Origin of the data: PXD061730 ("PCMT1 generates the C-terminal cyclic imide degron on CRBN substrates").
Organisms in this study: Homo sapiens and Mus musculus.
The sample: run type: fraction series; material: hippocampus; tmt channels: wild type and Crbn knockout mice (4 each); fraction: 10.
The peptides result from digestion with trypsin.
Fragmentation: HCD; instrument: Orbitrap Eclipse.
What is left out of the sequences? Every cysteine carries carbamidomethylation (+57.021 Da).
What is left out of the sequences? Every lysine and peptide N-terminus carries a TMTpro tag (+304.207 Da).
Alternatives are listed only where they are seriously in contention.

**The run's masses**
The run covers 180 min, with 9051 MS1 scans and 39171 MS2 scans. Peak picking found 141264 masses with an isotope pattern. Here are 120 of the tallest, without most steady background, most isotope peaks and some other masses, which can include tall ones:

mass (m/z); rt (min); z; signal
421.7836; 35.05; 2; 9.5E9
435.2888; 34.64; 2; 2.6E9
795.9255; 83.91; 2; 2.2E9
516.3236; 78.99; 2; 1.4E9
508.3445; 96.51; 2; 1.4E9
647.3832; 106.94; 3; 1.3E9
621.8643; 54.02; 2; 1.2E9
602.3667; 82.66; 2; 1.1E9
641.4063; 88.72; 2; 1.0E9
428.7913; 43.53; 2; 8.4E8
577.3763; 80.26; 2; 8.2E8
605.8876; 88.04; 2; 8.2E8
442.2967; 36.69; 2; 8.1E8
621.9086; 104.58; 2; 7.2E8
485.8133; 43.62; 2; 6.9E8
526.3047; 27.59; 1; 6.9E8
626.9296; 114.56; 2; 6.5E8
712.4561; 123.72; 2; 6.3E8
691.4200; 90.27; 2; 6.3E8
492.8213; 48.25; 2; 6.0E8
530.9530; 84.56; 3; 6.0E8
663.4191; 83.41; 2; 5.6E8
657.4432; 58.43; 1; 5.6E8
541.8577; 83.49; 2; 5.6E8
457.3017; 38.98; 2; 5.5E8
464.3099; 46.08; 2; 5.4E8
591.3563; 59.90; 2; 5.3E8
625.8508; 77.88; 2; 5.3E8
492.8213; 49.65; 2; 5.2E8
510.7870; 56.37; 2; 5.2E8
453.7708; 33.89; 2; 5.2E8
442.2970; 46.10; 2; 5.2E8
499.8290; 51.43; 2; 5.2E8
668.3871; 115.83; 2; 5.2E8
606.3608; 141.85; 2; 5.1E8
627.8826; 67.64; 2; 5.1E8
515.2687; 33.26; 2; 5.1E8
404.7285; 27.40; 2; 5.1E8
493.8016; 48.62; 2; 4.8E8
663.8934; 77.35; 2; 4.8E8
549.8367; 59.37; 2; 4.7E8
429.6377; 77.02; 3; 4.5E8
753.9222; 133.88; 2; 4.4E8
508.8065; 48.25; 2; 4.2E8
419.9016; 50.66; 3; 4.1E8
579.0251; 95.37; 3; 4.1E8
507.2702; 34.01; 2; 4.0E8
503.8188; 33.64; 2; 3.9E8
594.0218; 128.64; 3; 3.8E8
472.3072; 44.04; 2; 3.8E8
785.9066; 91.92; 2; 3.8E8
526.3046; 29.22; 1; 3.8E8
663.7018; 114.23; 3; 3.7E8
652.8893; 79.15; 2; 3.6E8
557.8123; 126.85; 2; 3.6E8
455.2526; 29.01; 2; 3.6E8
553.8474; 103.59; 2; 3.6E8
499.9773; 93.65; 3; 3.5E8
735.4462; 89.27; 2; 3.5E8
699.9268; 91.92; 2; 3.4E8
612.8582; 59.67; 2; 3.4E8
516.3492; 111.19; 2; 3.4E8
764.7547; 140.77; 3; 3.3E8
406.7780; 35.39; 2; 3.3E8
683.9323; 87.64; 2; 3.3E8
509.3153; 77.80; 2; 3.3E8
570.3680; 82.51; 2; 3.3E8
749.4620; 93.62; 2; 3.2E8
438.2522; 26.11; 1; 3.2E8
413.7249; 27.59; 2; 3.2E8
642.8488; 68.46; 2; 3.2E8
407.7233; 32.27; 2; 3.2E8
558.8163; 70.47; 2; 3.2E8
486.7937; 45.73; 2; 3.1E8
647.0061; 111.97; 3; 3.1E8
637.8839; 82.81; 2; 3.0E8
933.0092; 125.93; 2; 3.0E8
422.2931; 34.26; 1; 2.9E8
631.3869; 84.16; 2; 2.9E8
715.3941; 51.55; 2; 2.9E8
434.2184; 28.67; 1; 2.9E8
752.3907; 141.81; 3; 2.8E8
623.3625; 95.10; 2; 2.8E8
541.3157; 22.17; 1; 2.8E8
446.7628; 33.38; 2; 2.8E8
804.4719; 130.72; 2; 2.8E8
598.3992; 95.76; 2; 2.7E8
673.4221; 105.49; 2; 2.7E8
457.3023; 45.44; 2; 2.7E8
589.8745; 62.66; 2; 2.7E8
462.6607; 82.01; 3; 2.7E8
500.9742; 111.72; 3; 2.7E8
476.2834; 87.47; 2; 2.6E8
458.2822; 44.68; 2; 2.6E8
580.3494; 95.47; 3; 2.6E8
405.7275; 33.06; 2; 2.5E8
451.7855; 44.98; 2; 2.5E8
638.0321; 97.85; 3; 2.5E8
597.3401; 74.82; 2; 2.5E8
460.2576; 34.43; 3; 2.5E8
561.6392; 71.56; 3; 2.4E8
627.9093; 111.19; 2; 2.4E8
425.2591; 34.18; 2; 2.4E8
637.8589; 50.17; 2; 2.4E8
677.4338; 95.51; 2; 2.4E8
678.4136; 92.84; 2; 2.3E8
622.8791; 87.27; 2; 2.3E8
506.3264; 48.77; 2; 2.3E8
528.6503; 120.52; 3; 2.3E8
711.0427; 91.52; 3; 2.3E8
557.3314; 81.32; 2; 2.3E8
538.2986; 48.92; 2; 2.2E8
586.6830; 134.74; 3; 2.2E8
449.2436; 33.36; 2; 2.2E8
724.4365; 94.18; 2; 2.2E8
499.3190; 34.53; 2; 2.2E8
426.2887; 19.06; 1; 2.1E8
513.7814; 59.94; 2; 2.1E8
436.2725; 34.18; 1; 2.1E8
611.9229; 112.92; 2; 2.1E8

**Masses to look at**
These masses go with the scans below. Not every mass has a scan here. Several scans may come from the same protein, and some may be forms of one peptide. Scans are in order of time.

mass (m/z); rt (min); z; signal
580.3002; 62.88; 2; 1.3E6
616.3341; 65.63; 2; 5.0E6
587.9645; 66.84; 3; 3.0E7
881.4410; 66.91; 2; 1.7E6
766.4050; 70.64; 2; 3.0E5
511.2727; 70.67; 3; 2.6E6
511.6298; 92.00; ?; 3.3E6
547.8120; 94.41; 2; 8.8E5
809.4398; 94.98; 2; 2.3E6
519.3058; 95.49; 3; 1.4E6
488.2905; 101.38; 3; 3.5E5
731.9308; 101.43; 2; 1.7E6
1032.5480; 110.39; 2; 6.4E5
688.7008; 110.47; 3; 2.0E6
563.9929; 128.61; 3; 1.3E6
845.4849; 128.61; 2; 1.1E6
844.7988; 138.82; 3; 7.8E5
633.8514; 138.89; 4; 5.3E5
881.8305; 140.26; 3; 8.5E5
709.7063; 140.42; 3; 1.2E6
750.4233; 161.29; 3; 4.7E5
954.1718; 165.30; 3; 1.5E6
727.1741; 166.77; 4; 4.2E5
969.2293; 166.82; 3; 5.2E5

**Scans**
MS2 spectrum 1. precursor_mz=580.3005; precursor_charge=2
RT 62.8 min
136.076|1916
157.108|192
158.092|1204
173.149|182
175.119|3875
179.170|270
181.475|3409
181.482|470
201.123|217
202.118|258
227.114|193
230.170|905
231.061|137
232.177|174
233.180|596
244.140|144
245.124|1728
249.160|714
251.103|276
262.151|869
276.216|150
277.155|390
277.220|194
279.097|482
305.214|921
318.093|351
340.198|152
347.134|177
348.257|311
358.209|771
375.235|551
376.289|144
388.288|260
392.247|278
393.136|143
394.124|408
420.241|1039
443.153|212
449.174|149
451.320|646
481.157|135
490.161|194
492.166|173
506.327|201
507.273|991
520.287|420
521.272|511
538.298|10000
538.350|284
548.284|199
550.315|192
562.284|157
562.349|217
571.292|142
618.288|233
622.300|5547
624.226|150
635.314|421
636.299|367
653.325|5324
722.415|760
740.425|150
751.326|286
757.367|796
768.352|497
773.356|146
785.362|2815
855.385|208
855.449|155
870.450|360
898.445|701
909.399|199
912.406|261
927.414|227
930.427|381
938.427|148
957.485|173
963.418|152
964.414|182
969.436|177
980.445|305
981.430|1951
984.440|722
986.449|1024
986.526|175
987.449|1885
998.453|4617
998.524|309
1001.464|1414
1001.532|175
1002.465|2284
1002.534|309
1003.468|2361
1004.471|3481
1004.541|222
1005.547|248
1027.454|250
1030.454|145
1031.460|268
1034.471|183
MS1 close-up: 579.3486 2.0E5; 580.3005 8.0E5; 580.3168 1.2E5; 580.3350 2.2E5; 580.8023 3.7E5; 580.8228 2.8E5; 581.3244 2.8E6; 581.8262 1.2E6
Best candidate: SDDYLSR - 0.99
Peak annotations: 538.298 (y4) | 622.300 (b3) | 653.325 (y5) | 175.119 (y1) | 785.362 (b4) | 136.076 (immonium Y) | 245.124 (y2-NH3) | 158.092 (y1-NH3) | 507.273 (b2) | 305.214 (whole tag) | 262.151 (y2) | 757.367 (a4) | 358.209 (y3-NH3) | 249.160 (internal-YL-CO) | 898.445 (b5) | 375.235 (y3) | 521.272 (y4-NH3) | 768.352 (y6) | 279.097 (internal-DY) | 635.314 (y5-H2O) | 520.287 (y4-H2O) | 394.124 (internal-DDY) | 277.155 (internal-YL) | 636.299 (y5-NH3) | 870.450 (a5) | 751.326 (y6-NH3) | 392.247 (b1) | 251.103 (internal-DY-CO) | 201.123 (internal-LS) | 157.108 (y1-H2O) | 244.140 (y2-H2O) | 571.292 (precursor-H2O^2+) | 231.061 (internal-DD)

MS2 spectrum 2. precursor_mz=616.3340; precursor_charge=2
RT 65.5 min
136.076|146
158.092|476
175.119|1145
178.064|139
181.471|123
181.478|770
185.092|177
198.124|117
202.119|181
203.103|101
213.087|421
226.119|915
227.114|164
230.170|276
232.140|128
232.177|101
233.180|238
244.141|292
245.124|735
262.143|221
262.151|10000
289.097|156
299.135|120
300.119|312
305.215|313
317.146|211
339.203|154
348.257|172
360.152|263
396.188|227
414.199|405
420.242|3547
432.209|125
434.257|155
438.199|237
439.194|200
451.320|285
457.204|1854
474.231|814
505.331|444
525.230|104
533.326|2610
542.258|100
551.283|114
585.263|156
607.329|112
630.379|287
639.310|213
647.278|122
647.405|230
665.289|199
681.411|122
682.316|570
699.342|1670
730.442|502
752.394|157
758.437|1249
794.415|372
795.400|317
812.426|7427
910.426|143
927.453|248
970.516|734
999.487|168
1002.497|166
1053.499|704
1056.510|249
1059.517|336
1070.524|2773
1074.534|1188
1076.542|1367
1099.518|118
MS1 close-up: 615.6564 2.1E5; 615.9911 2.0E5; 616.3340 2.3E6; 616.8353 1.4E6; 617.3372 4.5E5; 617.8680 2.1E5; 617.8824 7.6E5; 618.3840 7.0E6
Best candidate: DLPQPDSR - 0.99
Peak annotations: 262.151 (y2) | 812.426 (y7) | 420.242 (b1) | 533.326 (b2) | 457.204 (y4-NH3) | 699.342 (y6) | 758.437 (b4) | 175.119 (y1) | 226.119 (internal-PQ) | 474.231 (y4) | 245.124 (y2-NH3) | 970.516 (b6) | 682.316 (y6-NH3) | 730.442 (a4) | 158.092 (y1-NH3) | 505.331 (a2) | 213.087 (internal-PD) | 794.415 (y7-H2O) | 795.400 (y7-NH3) | 305.215 (whole tag) | 300.119 (internal-PDS) | 244.141 (y2-H2O) | 630.379 (b3) | 360.152 (y3-NH3) | 438.199 (internal-PQPD) | 185.092 (internal-PD-CO) | 585.263 (y5-NH3) | 339.203 (internal-LPQ) | 198.124 (internal-PQ-CO) | 607.329 (precursor-H2O^2+) | 525.230 (internal-PQPDS)

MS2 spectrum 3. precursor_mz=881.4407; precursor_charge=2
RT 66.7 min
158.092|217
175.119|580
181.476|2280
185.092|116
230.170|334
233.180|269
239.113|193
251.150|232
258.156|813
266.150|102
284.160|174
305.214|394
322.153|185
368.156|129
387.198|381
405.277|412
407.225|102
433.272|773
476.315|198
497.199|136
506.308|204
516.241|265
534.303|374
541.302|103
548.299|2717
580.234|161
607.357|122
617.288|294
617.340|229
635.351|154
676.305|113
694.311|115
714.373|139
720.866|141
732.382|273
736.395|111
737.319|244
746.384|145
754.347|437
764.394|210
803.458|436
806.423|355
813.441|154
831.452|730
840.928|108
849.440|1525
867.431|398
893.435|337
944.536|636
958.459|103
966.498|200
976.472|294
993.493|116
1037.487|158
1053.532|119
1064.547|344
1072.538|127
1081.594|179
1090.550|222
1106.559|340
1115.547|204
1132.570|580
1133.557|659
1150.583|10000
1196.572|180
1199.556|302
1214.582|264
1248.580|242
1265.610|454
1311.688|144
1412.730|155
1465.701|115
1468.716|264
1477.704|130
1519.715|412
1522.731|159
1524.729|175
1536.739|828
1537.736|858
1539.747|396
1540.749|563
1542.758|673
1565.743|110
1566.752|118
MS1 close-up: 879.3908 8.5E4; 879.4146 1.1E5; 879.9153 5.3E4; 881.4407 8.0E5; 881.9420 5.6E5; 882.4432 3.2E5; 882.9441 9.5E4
Best candidate: QDPSVLHTEEM[Oxidation]R - 0.99
Peak annotations: 1150.583 (y10-CH4SO) | 548.299 (b2) | 849.440 (precursor-CH4SO^2+) | 258.156 (y2-CH4SO) | 433.272 (b1) | 831.452 (b5) | 944.536 (b6) | 175.119 (y1) | 1265.610 (y11-CH4SO) | 754.347 (y6-CH4SO) | 803.458 (a5) | 405.277 (a1) | 867.431 (y7-CH4SO) | 305.214 (whole tag) | 387.198 (y3-CH4SO) | 534.303 (internal-PSVLH) | 617.288 (y5-CH4SO) | 732.382 (b4) | 516.241 (y4-CH4SO) | 1214.582 (y10) | 158.092 (y1-NH3) | 966.498 (y8-CH4SO) | 322.153 (y2) | 1196.572 (y10-H2O) | 1081.594 (b7) | 284.160 (internal-PSV) | 580.234 (y4) | 635.351 (internal-PSVLHT) | 813.441 (b5-H2O) | 1311.688 (b9) | 720.866 (b10^2+) | 714.373 (b4-H2O) | 497.199 (internal-HTEE) | 368.156 (internal-HTE) | 1053.532 (y9-CH4SO) | 541.302 (b7^2+) | 266.150 (internal-PSV-H2O)

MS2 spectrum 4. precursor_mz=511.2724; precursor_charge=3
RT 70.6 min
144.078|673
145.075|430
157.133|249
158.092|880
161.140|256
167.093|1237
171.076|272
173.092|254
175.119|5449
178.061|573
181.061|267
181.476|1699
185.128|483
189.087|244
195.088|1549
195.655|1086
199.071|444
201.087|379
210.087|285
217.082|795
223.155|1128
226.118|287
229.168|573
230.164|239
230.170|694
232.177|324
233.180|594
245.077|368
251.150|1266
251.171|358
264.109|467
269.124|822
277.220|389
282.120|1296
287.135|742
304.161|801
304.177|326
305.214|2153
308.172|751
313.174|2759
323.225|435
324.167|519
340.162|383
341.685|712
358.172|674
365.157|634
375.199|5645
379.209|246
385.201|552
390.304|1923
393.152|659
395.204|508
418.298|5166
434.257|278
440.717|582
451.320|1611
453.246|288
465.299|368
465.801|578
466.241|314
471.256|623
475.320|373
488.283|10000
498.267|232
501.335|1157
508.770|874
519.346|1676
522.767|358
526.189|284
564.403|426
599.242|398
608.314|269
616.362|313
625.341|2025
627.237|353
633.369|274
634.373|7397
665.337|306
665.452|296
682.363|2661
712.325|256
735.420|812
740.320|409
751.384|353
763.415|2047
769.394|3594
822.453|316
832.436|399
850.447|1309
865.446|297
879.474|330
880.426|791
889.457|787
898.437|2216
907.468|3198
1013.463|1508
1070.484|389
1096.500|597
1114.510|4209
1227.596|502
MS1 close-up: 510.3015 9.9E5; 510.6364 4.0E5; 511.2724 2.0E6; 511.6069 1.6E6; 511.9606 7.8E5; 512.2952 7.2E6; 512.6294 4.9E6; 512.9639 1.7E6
Best candidate: ITDESGHLAER - 0.99
Peak annotations: 488.283 (y4) | 634.373 (b3) | 375.199 (y3) | 175.119 (y1) | 418.298 (b1) | 1114.510 (y10) | 769.394 (y7) | 907.468 (b6) | 313.174 (y5^2+) | 682.363 (y6) | 898.437 (y8) | 305.214 (whole tag) | 763.415 (b4) | 625.341 (y5) | 390.304 (a1) | 519.346 (b2) | 195.088 (internal-GH) | 1013.463 (y9) | 850.447 (b5) | 282.120 (internal-SGH) | 251.150 (internal-HL) | 167.093 (internal-GH-CO) | 501.335 (b2-H2O) | 223.155 (internal-HL-CO) | 158.092 (y1-NH3) | 735.420 (a4) | 304.161 (y2) | 217.082 (internal-TD) | 880.426 (y8-H2O) | 889.457 (b6-H2O) | 308.172 (internal-GHL) | 287.135 (y2-NH3) | 341.685 (y6^2+) | 358.172 (y3-NH3) | 471.256 (y4-NH3) | 1096.500 (y10-H2O) | 440.717 (y8-H2O^2+) | 385.201 (y7^2+) | 395.204 (internal-SGHL) | 185.128 (internal-LA) | 264.109 (internal-SGH-H2O) | 199.071 (internal-TD-H2O) | 832.436 (b5-H2O) | 201.087 (internal-AE) | 245.077 (internal-DE) | 522.767 (b7^2+) | 751.384 (y7-H2O) | 879.474 (a6) | 822.453 (a5) | 616.362 (b3-H2O) | 665.337 (y6-NH3) | 608.314 (y5-NH3) | 173.092 (internal-AE-CO) | 157.133 (internal-LA-CO) | 379.209 (internal-GHLA) | 189.087 (internal-TD-CO)

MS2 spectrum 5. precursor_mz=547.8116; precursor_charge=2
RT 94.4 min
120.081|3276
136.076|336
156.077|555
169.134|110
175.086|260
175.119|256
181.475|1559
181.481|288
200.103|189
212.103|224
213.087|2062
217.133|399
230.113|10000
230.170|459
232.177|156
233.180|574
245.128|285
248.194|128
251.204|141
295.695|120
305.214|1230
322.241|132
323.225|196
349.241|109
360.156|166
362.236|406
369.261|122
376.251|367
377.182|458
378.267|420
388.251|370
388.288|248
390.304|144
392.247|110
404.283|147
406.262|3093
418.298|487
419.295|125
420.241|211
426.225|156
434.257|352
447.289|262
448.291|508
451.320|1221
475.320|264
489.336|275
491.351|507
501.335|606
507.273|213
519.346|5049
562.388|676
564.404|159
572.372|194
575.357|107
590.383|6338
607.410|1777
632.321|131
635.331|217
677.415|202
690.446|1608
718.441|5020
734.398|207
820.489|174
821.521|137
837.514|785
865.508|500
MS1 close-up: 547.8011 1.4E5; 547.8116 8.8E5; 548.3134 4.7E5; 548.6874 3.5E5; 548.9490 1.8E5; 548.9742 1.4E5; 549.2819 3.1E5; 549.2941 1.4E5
Best candidate: TLAQFPN - 0.95
Peak annotations: 230.113 (y2) | 590.383 (b3) | 519.346 (b2) | 718.441 (b4) | 120.081 (immonium F) | 406.262 (b1) | 213.087 (y2-NH3) | 690.446 (a4) | 305.214 (whole tag) | 837.514 (a5) | 562.388 (a3) | 501.335 (b2-H2O) | 491.351 (a2) | 865.508 (b5) | 377.182 (y3) | 378.267 (a1) | 217.133 (internal-FP-CO) | 245.128 (internal-FP) | 212.103 (y2-H2O) | 572.372 (b3-H2O) | 200.103 (internal-AQ) | 360.156 (y3-NH3)

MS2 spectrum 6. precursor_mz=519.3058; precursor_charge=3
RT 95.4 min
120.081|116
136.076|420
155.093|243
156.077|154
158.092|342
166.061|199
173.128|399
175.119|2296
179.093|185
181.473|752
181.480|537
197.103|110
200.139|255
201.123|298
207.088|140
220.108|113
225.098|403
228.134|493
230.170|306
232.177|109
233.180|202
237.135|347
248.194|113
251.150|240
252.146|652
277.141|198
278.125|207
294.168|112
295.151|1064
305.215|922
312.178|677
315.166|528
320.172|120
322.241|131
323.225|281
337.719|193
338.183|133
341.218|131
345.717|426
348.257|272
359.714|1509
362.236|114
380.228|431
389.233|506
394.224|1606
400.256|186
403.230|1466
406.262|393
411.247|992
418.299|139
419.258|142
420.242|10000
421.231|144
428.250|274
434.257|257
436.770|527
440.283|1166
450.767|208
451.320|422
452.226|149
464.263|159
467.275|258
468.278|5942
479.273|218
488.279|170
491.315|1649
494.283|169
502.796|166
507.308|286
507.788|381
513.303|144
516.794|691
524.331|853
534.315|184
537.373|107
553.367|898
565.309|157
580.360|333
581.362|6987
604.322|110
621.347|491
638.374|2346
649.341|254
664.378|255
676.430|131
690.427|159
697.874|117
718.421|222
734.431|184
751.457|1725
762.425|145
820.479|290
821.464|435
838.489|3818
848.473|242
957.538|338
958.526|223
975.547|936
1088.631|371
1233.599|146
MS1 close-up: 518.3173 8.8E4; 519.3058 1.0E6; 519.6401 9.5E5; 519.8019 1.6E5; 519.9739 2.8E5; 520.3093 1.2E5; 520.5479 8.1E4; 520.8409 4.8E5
Best candidate: YLHSLNIVHR - 0.99
Peak annotations: 581.362 (b2) | 468.278 (b1) | 838.489 (y7) | 638.374 (y5) | 175.119 (y1) | 751.457 (y6) | 394.224 (y3-NH3) | 359.714 (b3^2+) | 403.230 (b4^2+) | 440.283 (a1) | 295.151 (y2-NH3) | 411.247 (y3) | 975.547 (y8) | 305.215 (whole tag) | 553.367 (a2) | 524.331 (y4) | 516.794 (b6^2+) | 312.178 (y2) | 315.166 (internal-SLN) | 228.134 (internal-LN) | 621.347 (y5-NH3) | 821.464 (y7-NH3) | 136.076 (immonium Y) | 225.098 (internal-HS) | 173.128 (internal-SL-CO) | 507.788 (b6-H2O^2+) | 1088.631 (y9) | 237.135 (internal-VH) | 158.092 (y1-NH3) | 957.538 (y8-H2O) | 201.123 (internal-SL) | 820.479 (y7-H2O) | 507.308 (y4-NH3) | 428.250 (internal-SLNI) | 200.139 (internal-LN-CO) | 251.150 (internal-LH) | 958.526 (y8-NH3) | 718.421 (b3) | 479.273 (y8-H2O^2+) | 450.767 (b5-H2O^2+) | 734.431 (y6-NH3) | 488.279 (y8^2+) | 464.263 (internal-NIVH) | 690.427 (a3) | 452.226 (internal-HSLN) | 513.303 (precursor-H2O^3+) | 207.088 (internal-HS-H2O) | 338.183 (internal-LHS) | 341.218 (internal-LNI) | 320.172 (internal-LHS-H2O) | 294.168 (y2-H2O) | 197.103 (internal-HS-CO)

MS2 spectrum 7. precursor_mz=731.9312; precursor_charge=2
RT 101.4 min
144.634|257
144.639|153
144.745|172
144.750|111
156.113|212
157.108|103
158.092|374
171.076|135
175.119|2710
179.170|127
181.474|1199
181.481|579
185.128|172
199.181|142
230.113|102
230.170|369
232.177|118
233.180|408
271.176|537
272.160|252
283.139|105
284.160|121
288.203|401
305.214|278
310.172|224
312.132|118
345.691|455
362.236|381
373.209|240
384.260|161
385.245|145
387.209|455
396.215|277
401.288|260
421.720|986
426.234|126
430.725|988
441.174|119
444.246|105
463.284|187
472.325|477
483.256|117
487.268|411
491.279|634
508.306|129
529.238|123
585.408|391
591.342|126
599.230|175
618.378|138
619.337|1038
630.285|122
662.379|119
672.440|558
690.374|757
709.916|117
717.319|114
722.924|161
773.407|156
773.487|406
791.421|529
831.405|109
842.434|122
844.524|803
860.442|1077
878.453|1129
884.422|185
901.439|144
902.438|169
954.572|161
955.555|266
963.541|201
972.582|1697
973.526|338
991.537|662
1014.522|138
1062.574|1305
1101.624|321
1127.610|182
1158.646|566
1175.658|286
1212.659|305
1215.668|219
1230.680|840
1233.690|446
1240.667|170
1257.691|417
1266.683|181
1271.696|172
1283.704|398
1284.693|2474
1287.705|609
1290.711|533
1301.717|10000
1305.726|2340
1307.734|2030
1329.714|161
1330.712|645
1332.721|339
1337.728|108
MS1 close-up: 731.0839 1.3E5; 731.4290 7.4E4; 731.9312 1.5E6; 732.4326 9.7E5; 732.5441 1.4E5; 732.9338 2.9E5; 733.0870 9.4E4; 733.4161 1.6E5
Best candidate: GEQATSLAILR - 0.99
Peak annotations: 175.119 (y1) | 972.582 (y9) | 1062.574 (b8) | 878.453 (b6) | 860.442 (b6-H2O) | 619.337 (b3) | 844.524 (y8) | 690.374 (b4) | 991.537 (b7) | 491.279 (b2) | 672.440 (y6) | 271.176 (y2-NH3) | 791.421 (b5) | 472.325 (y4) | 773.487 (y7) | 288.203 (y2) | 585.408 (y5) | 362.236 (b1) | 158.092 (y1-NH3) | 973.526 (b7-H2O) | 1101.624 (y10) | 1175.658 (b9) | 305.214 (whole tag) | 955.555 (y9-NH3) | 401.288 (y3) | 272.160 (internal-SLA) | 373.209 (internal-ATSL) | 963.541 (a7) | 463.284 (a2) | 722.924 (precursor-H2O^2+) | 384.260 (y3-NH3) | 954.572 (y9-H2O) | 773.407 (b5-H2O) | 385.245 (internal-SLAI) | 591.342 (a3) | 662.379 (a4) | 157.108 (y1-H2O)

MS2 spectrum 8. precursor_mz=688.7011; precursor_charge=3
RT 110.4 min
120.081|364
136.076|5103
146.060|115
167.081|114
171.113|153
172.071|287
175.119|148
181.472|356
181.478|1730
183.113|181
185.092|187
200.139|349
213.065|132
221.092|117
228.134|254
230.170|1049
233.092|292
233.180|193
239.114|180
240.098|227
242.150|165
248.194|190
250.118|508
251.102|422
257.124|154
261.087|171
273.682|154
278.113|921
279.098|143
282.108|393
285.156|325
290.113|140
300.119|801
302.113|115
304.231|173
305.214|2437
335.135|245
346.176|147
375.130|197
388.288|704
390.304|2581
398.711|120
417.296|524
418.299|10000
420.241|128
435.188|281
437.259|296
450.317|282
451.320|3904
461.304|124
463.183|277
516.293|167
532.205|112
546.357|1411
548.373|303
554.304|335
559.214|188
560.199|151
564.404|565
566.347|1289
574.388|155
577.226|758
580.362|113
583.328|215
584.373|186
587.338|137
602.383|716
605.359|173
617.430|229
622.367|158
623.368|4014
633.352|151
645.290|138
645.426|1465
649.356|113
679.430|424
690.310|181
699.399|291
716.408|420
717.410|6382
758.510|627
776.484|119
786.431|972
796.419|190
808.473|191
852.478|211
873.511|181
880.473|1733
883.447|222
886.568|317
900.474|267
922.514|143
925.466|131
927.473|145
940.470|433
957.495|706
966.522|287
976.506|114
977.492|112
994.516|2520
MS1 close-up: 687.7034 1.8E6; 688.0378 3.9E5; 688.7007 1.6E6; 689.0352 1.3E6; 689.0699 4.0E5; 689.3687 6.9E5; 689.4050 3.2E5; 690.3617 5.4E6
Best candidate: IPSDYNLGNYGDK - 0.99
Peak annotations: 418.299 (b1) | 717.410 (b4) | 136.076 (immonium Y) | 623.368 (y3) | 451.320 (y1) | 390.304 (a1) | 994.516 (b6) | 305.214 (whole tag) | 880.473 (b5) | 566.347 (y2) | 786.431 (y4) | 278.113 (internal-YN) | 300.119 (internal-PSD) | 577.226 (internal-PSDYN) | 602.383 (b3) | 957.495 (y6) | 250.118 (internal-YN-CO) | 940.470 (y6-NH3) | 251.102 (internal-DY-CO) | 282.108 (internal-PSD-H2O) | 200.139 (internal-NL-CO) | 285.156 (internal-NLG) | 699.399 (b4-H2O) | 966.522 (a6) | 172.071 (internal-GN) | 463.183 (internal-PSDY) | 900.474 (y5) | 228.134 (internal-NL) | 335.135 (internal-GNY) | 883.447 (y5-NH3) | 852.478 (a5) | 185.092 (internal-PS) | 584.373 (b3-H2O) | 690.310 (internal-PSDYNL) | 605.359 (y3-H2O) | 574.388 (a3) | 171.113 (internal-LG) | 279.098 (internal-DY) | 221.092 (internal-YG) | 167.081 (internal-PS-H2O) | 976.506 (b6-H2O) | 977.492 (b6-NH3)
Probable second peptide in the scan: IQVLQQQNEDLK/3 at m/z 688.74, with 546.357 (b2) | 564.404 (y2) | 645.426 (b3) | 679.430 (y3) | 758.510 (b4) | 808.473 (y4) | 886.568 (b5) | 922.514 (y5)

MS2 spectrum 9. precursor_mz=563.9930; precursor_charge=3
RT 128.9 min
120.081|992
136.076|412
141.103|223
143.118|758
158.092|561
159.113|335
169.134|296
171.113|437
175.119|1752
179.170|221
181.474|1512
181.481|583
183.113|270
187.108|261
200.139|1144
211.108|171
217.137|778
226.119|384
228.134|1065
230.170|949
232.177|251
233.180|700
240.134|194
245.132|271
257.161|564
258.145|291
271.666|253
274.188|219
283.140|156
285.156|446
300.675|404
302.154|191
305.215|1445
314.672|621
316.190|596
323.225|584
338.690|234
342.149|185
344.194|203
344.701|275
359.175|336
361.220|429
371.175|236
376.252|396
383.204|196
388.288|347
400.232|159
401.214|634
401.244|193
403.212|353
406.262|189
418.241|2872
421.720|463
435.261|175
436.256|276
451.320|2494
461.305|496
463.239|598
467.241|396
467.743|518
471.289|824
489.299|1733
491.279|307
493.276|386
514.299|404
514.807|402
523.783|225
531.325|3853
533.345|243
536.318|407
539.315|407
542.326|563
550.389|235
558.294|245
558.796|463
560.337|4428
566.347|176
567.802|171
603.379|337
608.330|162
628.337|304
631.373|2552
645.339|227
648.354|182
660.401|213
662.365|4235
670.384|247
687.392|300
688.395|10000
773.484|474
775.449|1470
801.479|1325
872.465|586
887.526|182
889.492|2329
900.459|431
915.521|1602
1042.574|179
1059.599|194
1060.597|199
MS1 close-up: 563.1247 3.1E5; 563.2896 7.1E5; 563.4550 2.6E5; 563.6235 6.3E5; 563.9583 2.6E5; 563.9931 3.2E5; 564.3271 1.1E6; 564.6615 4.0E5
Best candidate: PSAAGINLMIGSVR - 0.99
Peak annotations: 688.395 (b5) | 560.337 (b3) | 662.365 (y6) | 531.325 (y5) | 418.241 (y4) | 631.373 (b4) | 889.492 (y8) | 175.119 (y1) | 489.299 (b2) | 915.521 (b7) | 775.449 (y7) | 305.215 (whole tag) | 801.479 (b6) | 200.139 (internal-IN-CO) | 228.134 (internal-IN) | 471.289 (b2-H2O) | 217.137 (internal-LM-CO) | 143.118 (internal-GI-CO) | 401.214 (y4-NH3) | 872.465 (y8-NH3) | 257.161 (y2-NH3) | 542.326 (b3-H2O) | 158.092 (y1-NH3) | 461.305 (a2) | 773.484 (a6) | 285.156 (internal-GIN) | 171.113 (internal-GI) | 361.220 (y3) | 514.299 (y5-NH3) | 493.276 (y9-NH3^2+) | 603.379 (a4) | 359.175 (internal-NLM) | 159.113 (internal-SV-CO) | 258.145 (internal-IGS) | 245.132 (internal-LM) | 187.108 (internal-SV) | 670.384 (b5-H2O) | 645.339 (y6-NH3) | 274.188 (y2) | 660.401 (a5) | 344.194 (y3-NH3) | 1060.597 (y10 isotope) | 240.134 (internal-IGS-H2O) | 1059.599 (y10) | 302.154 (internal-MIG) | 887.526 (a7) | 1042.574 (y10-NH3) | 400.232 (y4-H2O)

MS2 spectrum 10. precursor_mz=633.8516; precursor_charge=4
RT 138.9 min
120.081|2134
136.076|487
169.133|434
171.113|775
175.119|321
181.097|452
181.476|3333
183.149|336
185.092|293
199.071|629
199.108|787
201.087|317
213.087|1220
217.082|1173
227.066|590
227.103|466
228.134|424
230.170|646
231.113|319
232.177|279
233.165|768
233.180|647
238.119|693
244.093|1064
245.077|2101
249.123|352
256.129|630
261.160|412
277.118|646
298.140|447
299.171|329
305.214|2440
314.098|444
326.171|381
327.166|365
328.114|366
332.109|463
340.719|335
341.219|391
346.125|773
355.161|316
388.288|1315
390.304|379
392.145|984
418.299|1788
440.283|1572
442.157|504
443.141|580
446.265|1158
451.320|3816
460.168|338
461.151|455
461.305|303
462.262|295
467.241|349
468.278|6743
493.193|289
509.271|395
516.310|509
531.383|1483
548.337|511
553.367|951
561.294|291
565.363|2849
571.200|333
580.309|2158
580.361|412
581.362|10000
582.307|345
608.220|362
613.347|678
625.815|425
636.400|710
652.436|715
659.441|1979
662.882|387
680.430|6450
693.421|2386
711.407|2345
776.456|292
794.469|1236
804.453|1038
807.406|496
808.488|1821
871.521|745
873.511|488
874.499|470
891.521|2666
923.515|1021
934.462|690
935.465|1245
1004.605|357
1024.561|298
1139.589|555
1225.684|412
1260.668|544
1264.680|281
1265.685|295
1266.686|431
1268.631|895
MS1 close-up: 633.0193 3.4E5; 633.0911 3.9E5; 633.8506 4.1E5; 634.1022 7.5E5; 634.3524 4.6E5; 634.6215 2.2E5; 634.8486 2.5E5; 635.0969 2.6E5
Best candidate: YLVQDTDEFILPTGANK - 0.99
Peak annotations: 581.362 (b2) | 468.278 (b1) | 680.430 (b3) | 451.320 (y1) | 565.363 (y2) | 891.521 (y6) | 305.214 (whole tag) | 693.421 (y4) | 120.081 (immonium F) | 245.077 (internal-DE) | 808.488 (b4) | 440.283 (a1) | 794.469 (y5) | 217.082 (internal-DT) | 446.265 (y6^2+) | 244.093 (internal-QD) | 923.515 (b5) | 392.145 (internal-DEF) | 553.367 (a2) | 1268.631 (b8) | 199.108 (internal-PT) | 171.113 (internal-PT-CO) | 346.125 (internal-TDE) | 233.165 (internal-FI-CO) | 652.436 (a3) | 636.400 (y3) | 238.119 (internal-PTG-H2O) | 277.118 (internal-EF) | 256.129 (internal-PTG) | 199.071 (internal-DT-H2O) | 227.066 (internal-DE-H2O) | 1139.589 (b7) | 548.337 (y2-NH3) | 873.511 (y6-H2O) | 136.076 (immonium Y) | 874.499 (y6-NH3) | 332.109 (internal-DTD) | 461.151 (internal-DTDE) | 181.097 (internal-PT-H2O) | 314.098 (internal-DTD-H2O) | 228.134 (internal-VQ) | 261.160 (internal-FI) | 341.219 (internal-LVQ) | 328.114 (internal-TDE-H2O) | 327.166 (internal-PTGA) | 1004.605 (y7) | 249.123 (internal-EF-CO) | 460.168 (internal-QDTD) | 1024.561 (b6) | 776.456 (y5-H2O) | 493.193 (internal-TDEF)

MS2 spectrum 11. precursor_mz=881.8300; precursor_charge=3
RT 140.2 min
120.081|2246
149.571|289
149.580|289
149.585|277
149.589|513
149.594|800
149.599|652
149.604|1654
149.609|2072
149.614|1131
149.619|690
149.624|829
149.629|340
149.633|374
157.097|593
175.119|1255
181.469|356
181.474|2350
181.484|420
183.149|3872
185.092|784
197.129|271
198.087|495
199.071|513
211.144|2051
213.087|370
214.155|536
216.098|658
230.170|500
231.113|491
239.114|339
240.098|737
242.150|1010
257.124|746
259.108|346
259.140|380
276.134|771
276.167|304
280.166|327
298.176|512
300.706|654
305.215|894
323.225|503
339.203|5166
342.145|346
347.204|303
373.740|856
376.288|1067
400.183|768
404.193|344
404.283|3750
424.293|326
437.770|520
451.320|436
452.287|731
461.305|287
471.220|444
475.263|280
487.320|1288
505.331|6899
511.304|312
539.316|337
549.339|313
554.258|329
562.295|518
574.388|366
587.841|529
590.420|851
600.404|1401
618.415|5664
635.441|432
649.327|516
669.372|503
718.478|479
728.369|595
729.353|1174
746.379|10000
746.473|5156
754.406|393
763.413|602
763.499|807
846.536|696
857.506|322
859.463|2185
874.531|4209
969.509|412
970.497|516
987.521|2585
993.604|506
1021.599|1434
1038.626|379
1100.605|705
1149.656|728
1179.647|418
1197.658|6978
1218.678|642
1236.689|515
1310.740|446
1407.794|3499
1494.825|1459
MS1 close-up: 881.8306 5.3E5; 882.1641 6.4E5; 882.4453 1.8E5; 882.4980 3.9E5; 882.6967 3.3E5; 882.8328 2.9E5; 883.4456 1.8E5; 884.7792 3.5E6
Best candidate: VTIQQFQSPLPIQIPSSQATR - 0.99
Peak annotations: 746.379 (y7) | 1197.658 (y11) | 505.331 (b2) | 618.415 (b3) | 339.203 (internal-PIQ) | 746.473 (b4) | 874.531 (b5) | 183.149 (internal-PL-CO) | 404.283 (b1) | 1407.794 (y13) | 987.521 (y9) | 120.081 (immonium F) | 859.463 (y8) | 211.144 (internal-PL) | 1494.825 (y14) | 1021.599 (b6) | 600.404 (b3-H2O) | 487.320 (b2-H2O) | 175.119 (y1) | 729.353 (y7-NH3) | 376.288 (a1) | 242.150 (internal-IQ) | 305.215 (whole tag) | 590.420 (a3) | 185.092 (internal-SP) | 276.134 (internal-QF) | 400.183 (internal-PSSQ) | 257.124 (internal-QQ) | 452.287 (internal-LPIQ) | 1149.656 (b7) | 1100.605 (y10) | 846.536 (a5) | 216.098 (internal-QS) | 1218.678 (b8-H2O) | 728.369 (y7-H2O) | 157.097 (internal-SP-CO) | 214.155 (internal-IQ-CO) | 562.295 (y5) | 970.497 (y9-NH3) | 649.327 (y6) | 1236.689 (b8) | 298.176 (internal-SPL) | 993.604 (a6) | 198.087 (internal-QS-H2O) | 718.478 (a4) | 1310.740 (y12) | 471.220 (internal-PSSQA) | 1179.647 (y11-H2O) | 969.509 (y9-H2O) | 259.140 (y2-NH3) | 404.193 (internal-QQF) | 280.166 (internal-SPL-H2O) | 857.506 (b5-NH3) | 549.339 (internal-PLPIQ) | 276.167 (y2) | 347.204 (y3) | 475.263 (y4)

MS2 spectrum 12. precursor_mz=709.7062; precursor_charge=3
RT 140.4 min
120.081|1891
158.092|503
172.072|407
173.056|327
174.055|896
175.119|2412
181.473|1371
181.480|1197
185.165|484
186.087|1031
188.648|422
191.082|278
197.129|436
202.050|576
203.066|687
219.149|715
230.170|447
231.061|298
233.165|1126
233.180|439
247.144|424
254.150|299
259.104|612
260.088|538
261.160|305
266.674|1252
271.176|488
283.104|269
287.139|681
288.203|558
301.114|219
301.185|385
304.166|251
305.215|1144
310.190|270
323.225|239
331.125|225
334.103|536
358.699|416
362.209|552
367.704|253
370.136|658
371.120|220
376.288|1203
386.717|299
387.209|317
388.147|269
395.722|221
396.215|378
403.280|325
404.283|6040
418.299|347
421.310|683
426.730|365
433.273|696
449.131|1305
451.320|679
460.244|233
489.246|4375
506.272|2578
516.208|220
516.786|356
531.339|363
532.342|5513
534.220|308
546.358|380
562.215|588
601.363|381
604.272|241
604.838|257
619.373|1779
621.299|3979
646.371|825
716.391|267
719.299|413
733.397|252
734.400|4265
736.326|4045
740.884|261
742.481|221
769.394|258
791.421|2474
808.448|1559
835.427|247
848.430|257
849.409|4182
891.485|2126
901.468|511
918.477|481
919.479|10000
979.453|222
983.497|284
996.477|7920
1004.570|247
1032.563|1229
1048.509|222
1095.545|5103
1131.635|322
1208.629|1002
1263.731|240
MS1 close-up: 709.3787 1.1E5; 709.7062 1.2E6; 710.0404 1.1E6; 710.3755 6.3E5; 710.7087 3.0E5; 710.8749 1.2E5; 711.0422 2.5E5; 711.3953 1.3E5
Best candidate: VQSDGQIVFIDDW[Dioxidation]IR - 0.90
Peak annotations: 919.479 (b6) | 996.477 (y7) | 404.283 (b1) | 532.342 (b2) | 1095.545 (y8) | 489.246 (y3-NH3) | 734.400 (b4) | 849.409 (y6) | 736.326 (y5) | 621.299 (y4) | 506.272 (y3) | 791.421 (b5) | 175.119 (y1) | 891.485 (a6) | 120.081 (immonium F) | 619.373 (b3) | 449.131 (internal-DDW[Dioxidation]) | 1032.563 (b7) | 376.288 (a1) | 305.215 (whole tag) | 233.165 (internal-FI-CO) | 186.087 (internal-GQ) | 1208.629 (y9) | 219.149 (internal-VF-CO) | 203.066 (internal-SD) | 562.215 (internal-IDDW[Dioxidation]) | 288.203 (y2) | 260.088 (internal-SDG) | 334.103 (internal-DW[Dioxidation]) | 901.468 (b6-H2O) | 158.092 (y1-NH3) | 271.176 (y2-NH3) | 247.144 (internal-VF) | 719.299 (y5-NH3) | 601.363 (b3-H2O) | 173.056 (internal-DG) | 1131.635 (b8) | 261.160 (internal-FI) | 231.061 (internal-DD) | 388.147 (internal-QSDG) | 716.391 (b4-H2O) | 1004.570 (a7) | 604.272 (y4-NH3) | 331.125 (internal-QSD) | 979.453 (y7-NH3) | 301.114 (internal-DGQ)

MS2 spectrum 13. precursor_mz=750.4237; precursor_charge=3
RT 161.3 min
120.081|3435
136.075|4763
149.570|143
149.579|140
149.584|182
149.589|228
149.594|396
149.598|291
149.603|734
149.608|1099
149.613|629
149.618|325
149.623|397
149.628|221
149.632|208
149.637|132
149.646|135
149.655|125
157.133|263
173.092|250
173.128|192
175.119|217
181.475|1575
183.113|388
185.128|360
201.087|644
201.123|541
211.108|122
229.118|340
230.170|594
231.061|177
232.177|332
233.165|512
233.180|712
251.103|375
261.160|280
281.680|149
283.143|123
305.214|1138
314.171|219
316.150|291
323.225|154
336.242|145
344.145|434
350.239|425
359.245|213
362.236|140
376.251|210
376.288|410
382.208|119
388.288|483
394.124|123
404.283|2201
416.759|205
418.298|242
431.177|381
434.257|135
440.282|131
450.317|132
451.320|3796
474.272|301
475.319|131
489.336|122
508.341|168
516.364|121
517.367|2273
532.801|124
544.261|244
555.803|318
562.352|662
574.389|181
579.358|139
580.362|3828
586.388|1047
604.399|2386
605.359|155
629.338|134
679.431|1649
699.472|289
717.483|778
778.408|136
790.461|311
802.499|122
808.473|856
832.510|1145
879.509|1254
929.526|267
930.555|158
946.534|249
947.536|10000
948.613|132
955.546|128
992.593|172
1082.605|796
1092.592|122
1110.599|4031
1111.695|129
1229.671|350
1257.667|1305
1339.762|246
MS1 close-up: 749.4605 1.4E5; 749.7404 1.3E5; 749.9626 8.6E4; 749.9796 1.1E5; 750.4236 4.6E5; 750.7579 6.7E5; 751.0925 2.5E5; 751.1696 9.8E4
Best candidate: VLSLDDYFIAEVEK - 0.99
Peak annotations: 947.536 (b6) | 136.075 (immonium Y) | 1110.599 (b7) | 580.362 (y2) | 451.320 (y1) | 120.081 (immonium F) | 604.399 (b3) | 517.367 (b2) | 404.283 (b1) | 679.431 (y3) | 1257.667 (b8) | 879.509 (y5) | 832.510 (b5) | 305.214 (whole tag) | 586.388 (b3-H2O) | 808.473 (y4) | 1082.605 (a7) | 717.483 (b4) | 562.352 (y2-H2O) | 201.087 (internal-AE) | 201.123 (internal-LS) | 233.165 (internal-FI-CO) | 344.145 (internal-LDD) | 376.288 (a1) | 183.113 (internal-LS-H2O) | 431.177 (internal-SLDD) | 185.128 (internal-IA) | 1229.671 (a8) | 229.118 (internal-LD) | 790.461 (y4-H2O) | 316.150 (internal-SLD) | 699.472 (b4-H2O) | 261.160 (internal-FI) | 929.526 (b6-H2O) | 157.133 (internal-IA-CO) | 173.092 (internal-AE-CO) | 314.171 (internal-IAE) | 173.128 (internal-LS-CO) | 231.061 (internal-DD) | 992.593 (y6) | 281.680 (y2-H2O^2+) | 394.124 (internal-DDY) | 1092.592 (b7-H2O)

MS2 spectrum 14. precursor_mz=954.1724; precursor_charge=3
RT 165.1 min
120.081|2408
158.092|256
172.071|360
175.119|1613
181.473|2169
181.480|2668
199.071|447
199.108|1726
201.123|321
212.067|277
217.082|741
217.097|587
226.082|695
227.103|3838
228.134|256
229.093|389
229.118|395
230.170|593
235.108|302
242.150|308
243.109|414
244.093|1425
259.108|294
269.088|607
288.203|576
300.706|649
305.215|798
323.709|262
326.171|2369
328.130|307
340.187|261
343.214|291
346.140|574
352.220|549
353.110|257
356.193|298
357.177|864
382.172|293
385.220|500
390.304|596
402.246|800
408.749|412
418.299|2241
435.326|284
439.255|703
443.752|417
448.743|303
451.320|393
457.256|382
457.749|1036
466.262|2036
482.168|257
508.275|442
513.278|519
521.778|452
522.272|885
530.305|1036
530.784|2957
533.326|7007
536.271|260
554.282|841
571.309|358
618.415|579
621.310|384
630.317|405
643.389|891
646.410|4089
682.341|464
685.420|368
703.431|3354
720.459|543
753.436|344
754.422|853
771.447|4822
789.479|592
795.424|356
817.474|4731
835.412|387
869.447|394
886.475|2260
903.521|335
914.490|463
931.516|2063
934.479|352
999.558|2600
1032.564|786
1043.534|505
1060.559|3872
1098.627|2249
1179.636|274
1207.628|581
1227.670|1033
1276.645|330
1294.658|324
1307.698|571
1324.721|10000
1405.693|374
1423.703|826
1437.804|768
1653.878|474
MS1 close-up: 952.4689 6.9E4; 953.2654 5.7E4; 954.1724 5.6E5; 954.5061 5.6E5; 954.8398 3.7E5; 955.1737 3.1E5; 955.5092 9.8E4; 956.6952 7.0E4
Best candidate: LDLGNNEFSELPEVLDQIQNLR - 0.99
Peak annotations: 1324.721 (y11) | 533.326 (b2) | 771.447 (y6) | 817.474 (b5) | 646.410 (b3) | 1060.559 (b7) | 227.103 (internal-PE) | 703.431 (b4) | 999.558 (y8) | 120.081 (immonium F) | 326.171 (internal-PEV) | 886.475 (y7) | 1098.627 (y9) | 418.299 (b1) | 931.516 (b6) | 199.108 (internal-PE-CO) | 175.119 (y1) | 244.093 (internal-NE) | 530.305 (y4) | 1227.670 (y10) | 643.389 (y5) | 357.177 (internal-LDQ) | 754.422 (y6-NH3) | 554.282 (internal-PEVLD) | 1423.703 (b10) | 402.246 (y3) | 305.215 (whole tag) | 1032.564 (a7) | 1437.804 (y12) | 217.082 (internal-SE) | 439.255 (internal-LPEV) | 226.082 (internal-NE-H2O) | 390.304 (a1) | 789.479 (a5) | 217.097 (internal-FS-H2O) | 1207.628 (b8) | 618.415 (a3) | 288.203 (y2) | 1307.698 (y11-NH3) | 513.278 (y4-NH3) | 1043.534 (b7-NH3) | 385.220 (y3-NH3) | 1653.878 (y14) | 682.341 (internal-PEVLDQ) | 914.490 (b6-NH3) | 199.071 (internal-SE-H2O) | 243.109 (internal-QN) | 229.118 (internal-DL) | 869.447 (y7-NH3) | 229.093 (internal-NN) | 1405.693 (b10-H2O) | 685.420 (b4-H2O) | 172.071 (internal-GN) | 903.521 (a6) | 1276.645 (b9-H2O) | 1294.658 (b9) | 201.123 (internal-DL-CO) | 242.150 (internal-QI) | 235.108 (internal-FS) | 356.193 (internal-IQN) | 1179.636 (a8) | 340.187 (internal-ELP) | 158.092 (y1-NH3) | 228.134 (internal-NL)

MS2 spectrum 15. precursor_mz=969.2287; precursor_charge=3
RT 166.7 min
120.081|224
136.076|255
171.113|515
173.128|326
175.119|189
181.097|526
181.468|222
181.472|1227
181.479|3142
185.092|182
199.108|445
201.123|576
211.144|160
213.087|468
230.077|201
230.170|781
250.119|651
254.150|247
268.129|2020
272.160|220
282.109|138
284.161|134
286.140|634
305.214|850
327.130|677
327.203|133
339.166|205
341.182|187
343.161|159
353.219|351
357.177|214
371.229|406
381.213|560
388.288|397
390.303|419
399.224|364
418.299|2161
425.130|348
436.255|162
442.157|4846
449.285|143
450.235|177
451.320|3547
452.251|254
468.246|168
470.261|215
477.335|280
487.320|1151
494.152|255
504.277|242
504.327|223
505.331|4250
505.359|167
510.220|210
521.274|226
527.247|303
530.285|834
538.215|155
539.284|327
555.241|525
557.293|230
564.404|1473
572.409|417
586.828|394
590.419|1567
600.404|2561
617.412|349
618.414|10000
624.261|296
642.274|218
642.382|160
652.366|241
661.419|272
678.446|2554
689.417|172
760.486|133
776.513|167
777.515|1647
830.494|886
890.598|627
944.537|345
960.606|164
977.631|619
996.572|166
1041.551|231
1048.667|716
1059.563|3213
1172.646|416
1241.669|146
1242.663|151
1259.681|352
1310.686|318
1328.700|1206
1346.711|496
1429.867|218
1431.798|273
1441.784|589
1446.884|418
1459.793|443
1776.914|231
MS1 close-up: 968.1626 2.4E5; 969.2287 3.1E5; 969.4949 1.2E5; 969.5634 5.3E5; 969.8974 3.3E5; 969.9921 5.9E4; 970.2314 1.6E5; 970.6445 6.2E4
Best candidate: LSIPDNDLSSLPTSIASLVNLK - 0.99
Peak annotations: 618.414 (b3) | 442.157 (internal-PDND) | 505.331 (b2) | 451.320 (y1) | 1059.563 (b7) | 600.404 (b3-H2O) | 678.446 (y3) | 418.299 (b1) | 268.129 (internal-PTS-H2O) | 777.515 (y4) | 590.419 (a3) | 564.404 (y2) | 1328.700 (b10-H2O) | 487.320 (b2-H2O) | 830.494 (b5) | 305.214 (whole tag) | 1048.667 (y7) | 327.130 (internal-PDN) | 286.140 (internal-PTS) | 890.598 (y5) | 977.631 (y6) | 1441.784 (b11-H2O) | 201.123 (internal-SI) | 181.097 (internal-PT-H2O) | 555.241 (internal-PDNDL) | 171.113 (internal-PT-CO) | 1346.711 (b10) | 213.087 (internal-PD) | 199.108 (internal-PT) | 1459.793 (b11) | 390.303 (a1) | 1446.884 (y11) | 1172.646 (b8) | 371.229 (internal-ASLV) | 399.224 (internal-SLPT) | 1259.681 (b9) | 944.537 (b6) | 173.128 (internal-SI-CO) | 477.335 (a2) | 1431.798 (a11) | 661.419 (y3-NH3) | 254.150 (internal-SIA-H2O) | 1041.551 (b7-H2O) | 557.293 (internal-PTSIAS) | 272.160 (internal-SIA) | 642.274 (internal-PDNDLS) | 1429.867 (y11-NH3) | 470.261 (internal-PTSIA) | 230.077 (internal-DN) | 185.092 (internal-PD-CO) | 960.606 (y6-NH3) | 211.144 (internal-IP) | 343.161 (internal-NDL) | 1242.663 (b9-NH3) | 1241.669 (b9-H2O) | 760.486 (y4-NH3) | 327.203 (internal-LVN)

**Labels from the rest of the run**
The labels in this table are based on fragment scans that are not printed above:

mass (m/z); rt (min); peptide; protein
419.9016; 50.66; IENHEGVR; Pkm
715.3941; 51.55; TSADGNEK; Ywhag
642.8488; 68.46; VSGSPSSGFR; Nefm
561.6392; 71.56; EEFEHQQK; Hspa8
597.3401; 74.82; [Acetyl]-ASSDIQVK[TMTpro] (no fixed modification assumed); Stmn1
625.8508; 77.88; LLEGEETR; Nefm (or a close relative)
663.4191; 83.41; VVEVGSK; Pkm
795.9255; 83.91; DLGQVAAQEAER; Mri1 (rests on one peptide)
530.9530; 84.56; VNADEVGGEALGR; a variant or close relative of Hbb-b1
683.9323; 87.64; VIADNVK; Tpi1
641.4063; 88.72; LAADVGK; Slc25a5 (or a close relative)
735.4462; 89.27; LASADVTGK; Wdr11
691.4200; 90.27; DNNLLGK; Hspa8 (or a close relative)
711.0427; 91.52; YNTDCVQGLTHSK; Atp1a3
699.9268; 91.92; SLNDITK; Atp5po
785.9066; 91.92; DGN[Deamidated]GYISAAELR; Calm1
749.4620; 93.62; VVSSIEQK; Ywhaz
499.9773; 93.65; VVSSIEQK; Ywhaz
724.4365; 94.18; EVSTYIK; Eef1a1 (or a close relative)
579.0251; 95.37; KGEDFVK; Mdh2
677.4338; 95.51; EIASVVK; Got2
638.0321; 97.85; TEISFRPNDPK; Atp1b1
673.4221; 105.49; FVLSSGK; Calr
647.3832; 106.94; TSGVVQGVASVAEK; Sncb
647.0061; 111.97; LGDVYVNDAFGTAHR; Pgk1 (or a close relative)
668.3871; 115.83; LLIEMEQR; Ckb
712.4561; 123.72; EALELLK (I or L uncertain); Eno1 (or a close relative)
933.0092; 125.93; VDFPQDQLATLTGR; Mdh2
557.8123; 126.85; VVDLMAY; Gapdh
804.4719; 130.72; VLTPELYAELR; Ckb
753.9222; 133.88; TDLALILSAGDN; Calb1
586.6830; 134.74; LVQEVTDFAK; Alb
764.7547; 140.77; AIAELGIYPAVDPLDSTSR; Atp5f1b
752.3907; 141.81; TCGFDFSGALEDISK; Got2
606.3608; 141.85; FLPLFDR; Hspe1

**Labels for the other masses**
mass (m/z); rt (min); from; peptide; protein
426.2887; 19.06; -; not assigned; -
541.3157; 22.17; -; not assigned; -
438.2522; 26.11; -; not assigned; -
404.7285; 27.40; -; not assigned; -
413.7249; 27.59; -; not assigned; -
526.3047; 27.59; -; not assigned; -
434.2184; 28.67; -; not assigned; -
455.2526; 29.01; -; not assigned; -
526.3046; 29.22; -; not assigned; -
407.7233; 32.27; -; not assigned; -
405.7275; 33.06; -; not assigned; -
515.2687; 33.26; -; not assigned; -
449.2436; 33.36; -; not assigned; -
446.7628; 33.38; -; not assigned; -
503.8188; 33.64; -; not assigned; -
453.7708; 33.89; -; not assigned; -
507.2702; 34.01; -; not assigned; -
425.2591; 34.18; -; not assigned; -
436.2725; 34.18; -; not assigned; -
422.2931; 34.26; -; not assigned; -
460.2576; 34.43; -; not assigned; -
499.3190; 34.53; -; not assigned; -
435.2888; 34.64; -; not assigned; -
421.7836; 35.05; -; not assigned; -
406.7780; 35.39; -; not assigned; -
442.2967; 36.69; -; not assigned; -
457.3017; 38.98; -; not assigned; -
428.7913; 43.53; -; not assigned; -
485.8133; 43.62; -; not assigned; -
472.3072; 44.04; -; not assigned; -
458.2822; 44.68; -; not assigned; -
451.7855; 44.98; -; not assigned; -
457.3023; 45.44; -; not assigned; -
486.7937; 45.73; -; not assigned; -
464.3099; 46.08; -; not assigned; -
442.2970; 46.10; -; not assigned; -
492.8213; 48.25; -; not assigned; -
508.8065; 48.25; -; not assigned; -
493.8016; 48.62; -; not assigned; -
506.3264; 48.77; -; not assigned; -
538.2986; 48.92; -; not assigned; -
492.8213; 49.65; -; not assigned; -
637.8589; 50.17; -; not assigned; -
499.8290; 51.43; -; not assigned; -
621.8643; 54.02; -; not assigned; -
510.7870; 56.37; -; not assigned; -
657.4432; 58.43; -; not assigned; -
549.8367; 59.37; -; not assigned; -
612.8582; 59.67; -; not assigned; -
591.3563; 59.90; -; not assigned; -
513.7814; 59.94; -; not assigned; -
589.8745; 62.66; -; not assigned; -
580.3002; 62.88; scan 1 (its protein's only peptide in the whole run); SDDYLSR; Arhgap23 (rests on one peptide)
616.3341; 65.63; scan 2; DLPQPDSR; Ylpm1
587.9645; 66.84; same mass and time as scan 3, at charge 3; QDPSVLHTEEM[Oxidation]R; St13 (or a close relative)
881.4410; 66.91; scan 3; QDPSVLHTEEM[Oxidation]R; St13 (or a close relative)
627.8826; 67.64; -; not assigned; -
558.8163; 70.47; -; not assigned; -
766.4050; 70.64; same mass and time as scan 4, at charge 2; ITDESGHLAER; Ylpm1
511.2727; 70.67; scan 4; ITDESGHLAER; Ylpm1
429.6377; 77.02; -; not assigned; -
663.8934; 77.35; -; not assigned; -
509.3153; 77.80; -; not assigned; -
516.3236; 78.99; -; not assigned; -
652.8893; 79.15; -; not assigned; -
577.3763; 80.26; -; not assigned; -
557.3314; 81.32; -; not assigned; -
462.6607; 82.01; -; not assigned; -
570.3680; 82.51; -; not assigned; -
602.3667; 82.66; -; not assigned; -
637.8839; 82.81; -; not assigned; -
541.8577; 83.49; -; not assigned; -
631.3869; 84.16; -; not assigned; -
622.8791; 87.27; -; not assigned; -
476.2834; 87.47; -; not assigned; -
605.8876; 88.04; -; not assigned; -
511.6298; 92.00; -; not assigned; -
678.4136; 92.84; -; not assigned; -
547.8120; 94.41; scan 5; TLAQFPN; Kcna1 (or a close relative)
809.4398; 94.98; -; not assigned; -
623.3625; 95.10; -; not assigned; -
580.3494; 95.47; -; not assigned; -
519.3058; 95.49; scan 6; YLHSLNIVHR; Dclk1
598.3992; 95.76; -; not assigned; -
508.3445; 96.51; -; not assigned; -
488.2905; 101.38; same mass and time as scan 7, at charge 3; GEQATSLAILR; Kcna1
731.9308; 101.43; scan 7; GEQATSLAILR; Kcna1
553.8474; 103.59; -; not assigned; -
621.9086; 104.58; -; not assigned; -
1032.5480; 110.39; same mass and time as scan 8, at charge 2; IPSDYNLGNYGDK; Lrrc7
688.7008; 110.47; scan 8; IPSDYNLGNYGDK; Lrrc7
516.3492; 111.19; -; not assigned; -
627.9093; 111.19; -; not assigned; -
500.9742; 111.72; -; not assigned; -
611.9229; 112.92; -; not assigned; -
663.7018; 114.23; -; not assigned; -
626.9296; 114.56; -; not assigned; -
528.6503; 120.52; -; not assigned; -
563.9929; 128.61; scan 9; PSAAGINLMIGSVR; Dhx9
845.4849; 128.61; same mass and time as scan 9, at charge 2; PSAAGINLMIGSVR; Dhx9
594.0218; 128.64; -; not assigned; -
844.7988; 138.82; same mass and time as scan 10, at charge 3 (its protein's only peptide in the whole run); YLVQDTDEFILPTGANK; Timm23 (or a close relative) (rests on one peptide)
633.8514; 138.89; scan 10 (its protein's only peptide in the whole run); YLVQDTDEFILPTGANK; Timm23 (or a close relative) (rests on one peptide)
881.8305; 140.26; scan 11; VTIQQFQSPLPIQIPSSQATR; Lrrc7
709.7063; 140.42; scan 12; VQSDGQIVFIDDW[Dioxidation]IR; Dhx9
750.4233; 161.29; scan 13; VLSLDDYFIAEVEK; Ylpm1
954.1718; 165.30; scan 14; LDLGNNEFSELPEVLDQIQNLR; Lrrc7
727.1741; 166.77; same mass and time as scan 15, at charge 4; LSIPDNDLSSLPTSIASLVNLK; Lrrc7
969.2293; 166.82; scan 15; LSIPDNDLSSLPTSIASLVNLK; Lrrc7

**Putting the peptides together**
- Scans 2, 4 and 13: 3 peptides of YLP motif-containing protein 1 (Ylpm1, D3YWX2). These scans cover residues 995-1002, 1861-1874 and 2121-2131 of its 2139 residues.
- Scans 5 and 7: 2 peptides of Potassium voltage-gated channel subfamily A member 1 (Kcna1, P16388). These scans cover residues 54-60 and 282-292 of its 495 residues. 1 of the peptides could also come from a close relative.
- Scans 8, 11, 14 and 15: 4 peptides of Leucine-rich repeat-containing protein 7 (Lrrc7, Q80TE7). These scans cover residues 74-95, 189-210, 1231-1243 and 1356-1376 of its 1490 residues.
- Scans 9 and 12: 2 peptides of ATP-dependent RNA helicase A (Dhx9, O70133). These scans cover residues 1077-1091 and 1142-1155 of its 1380 residues.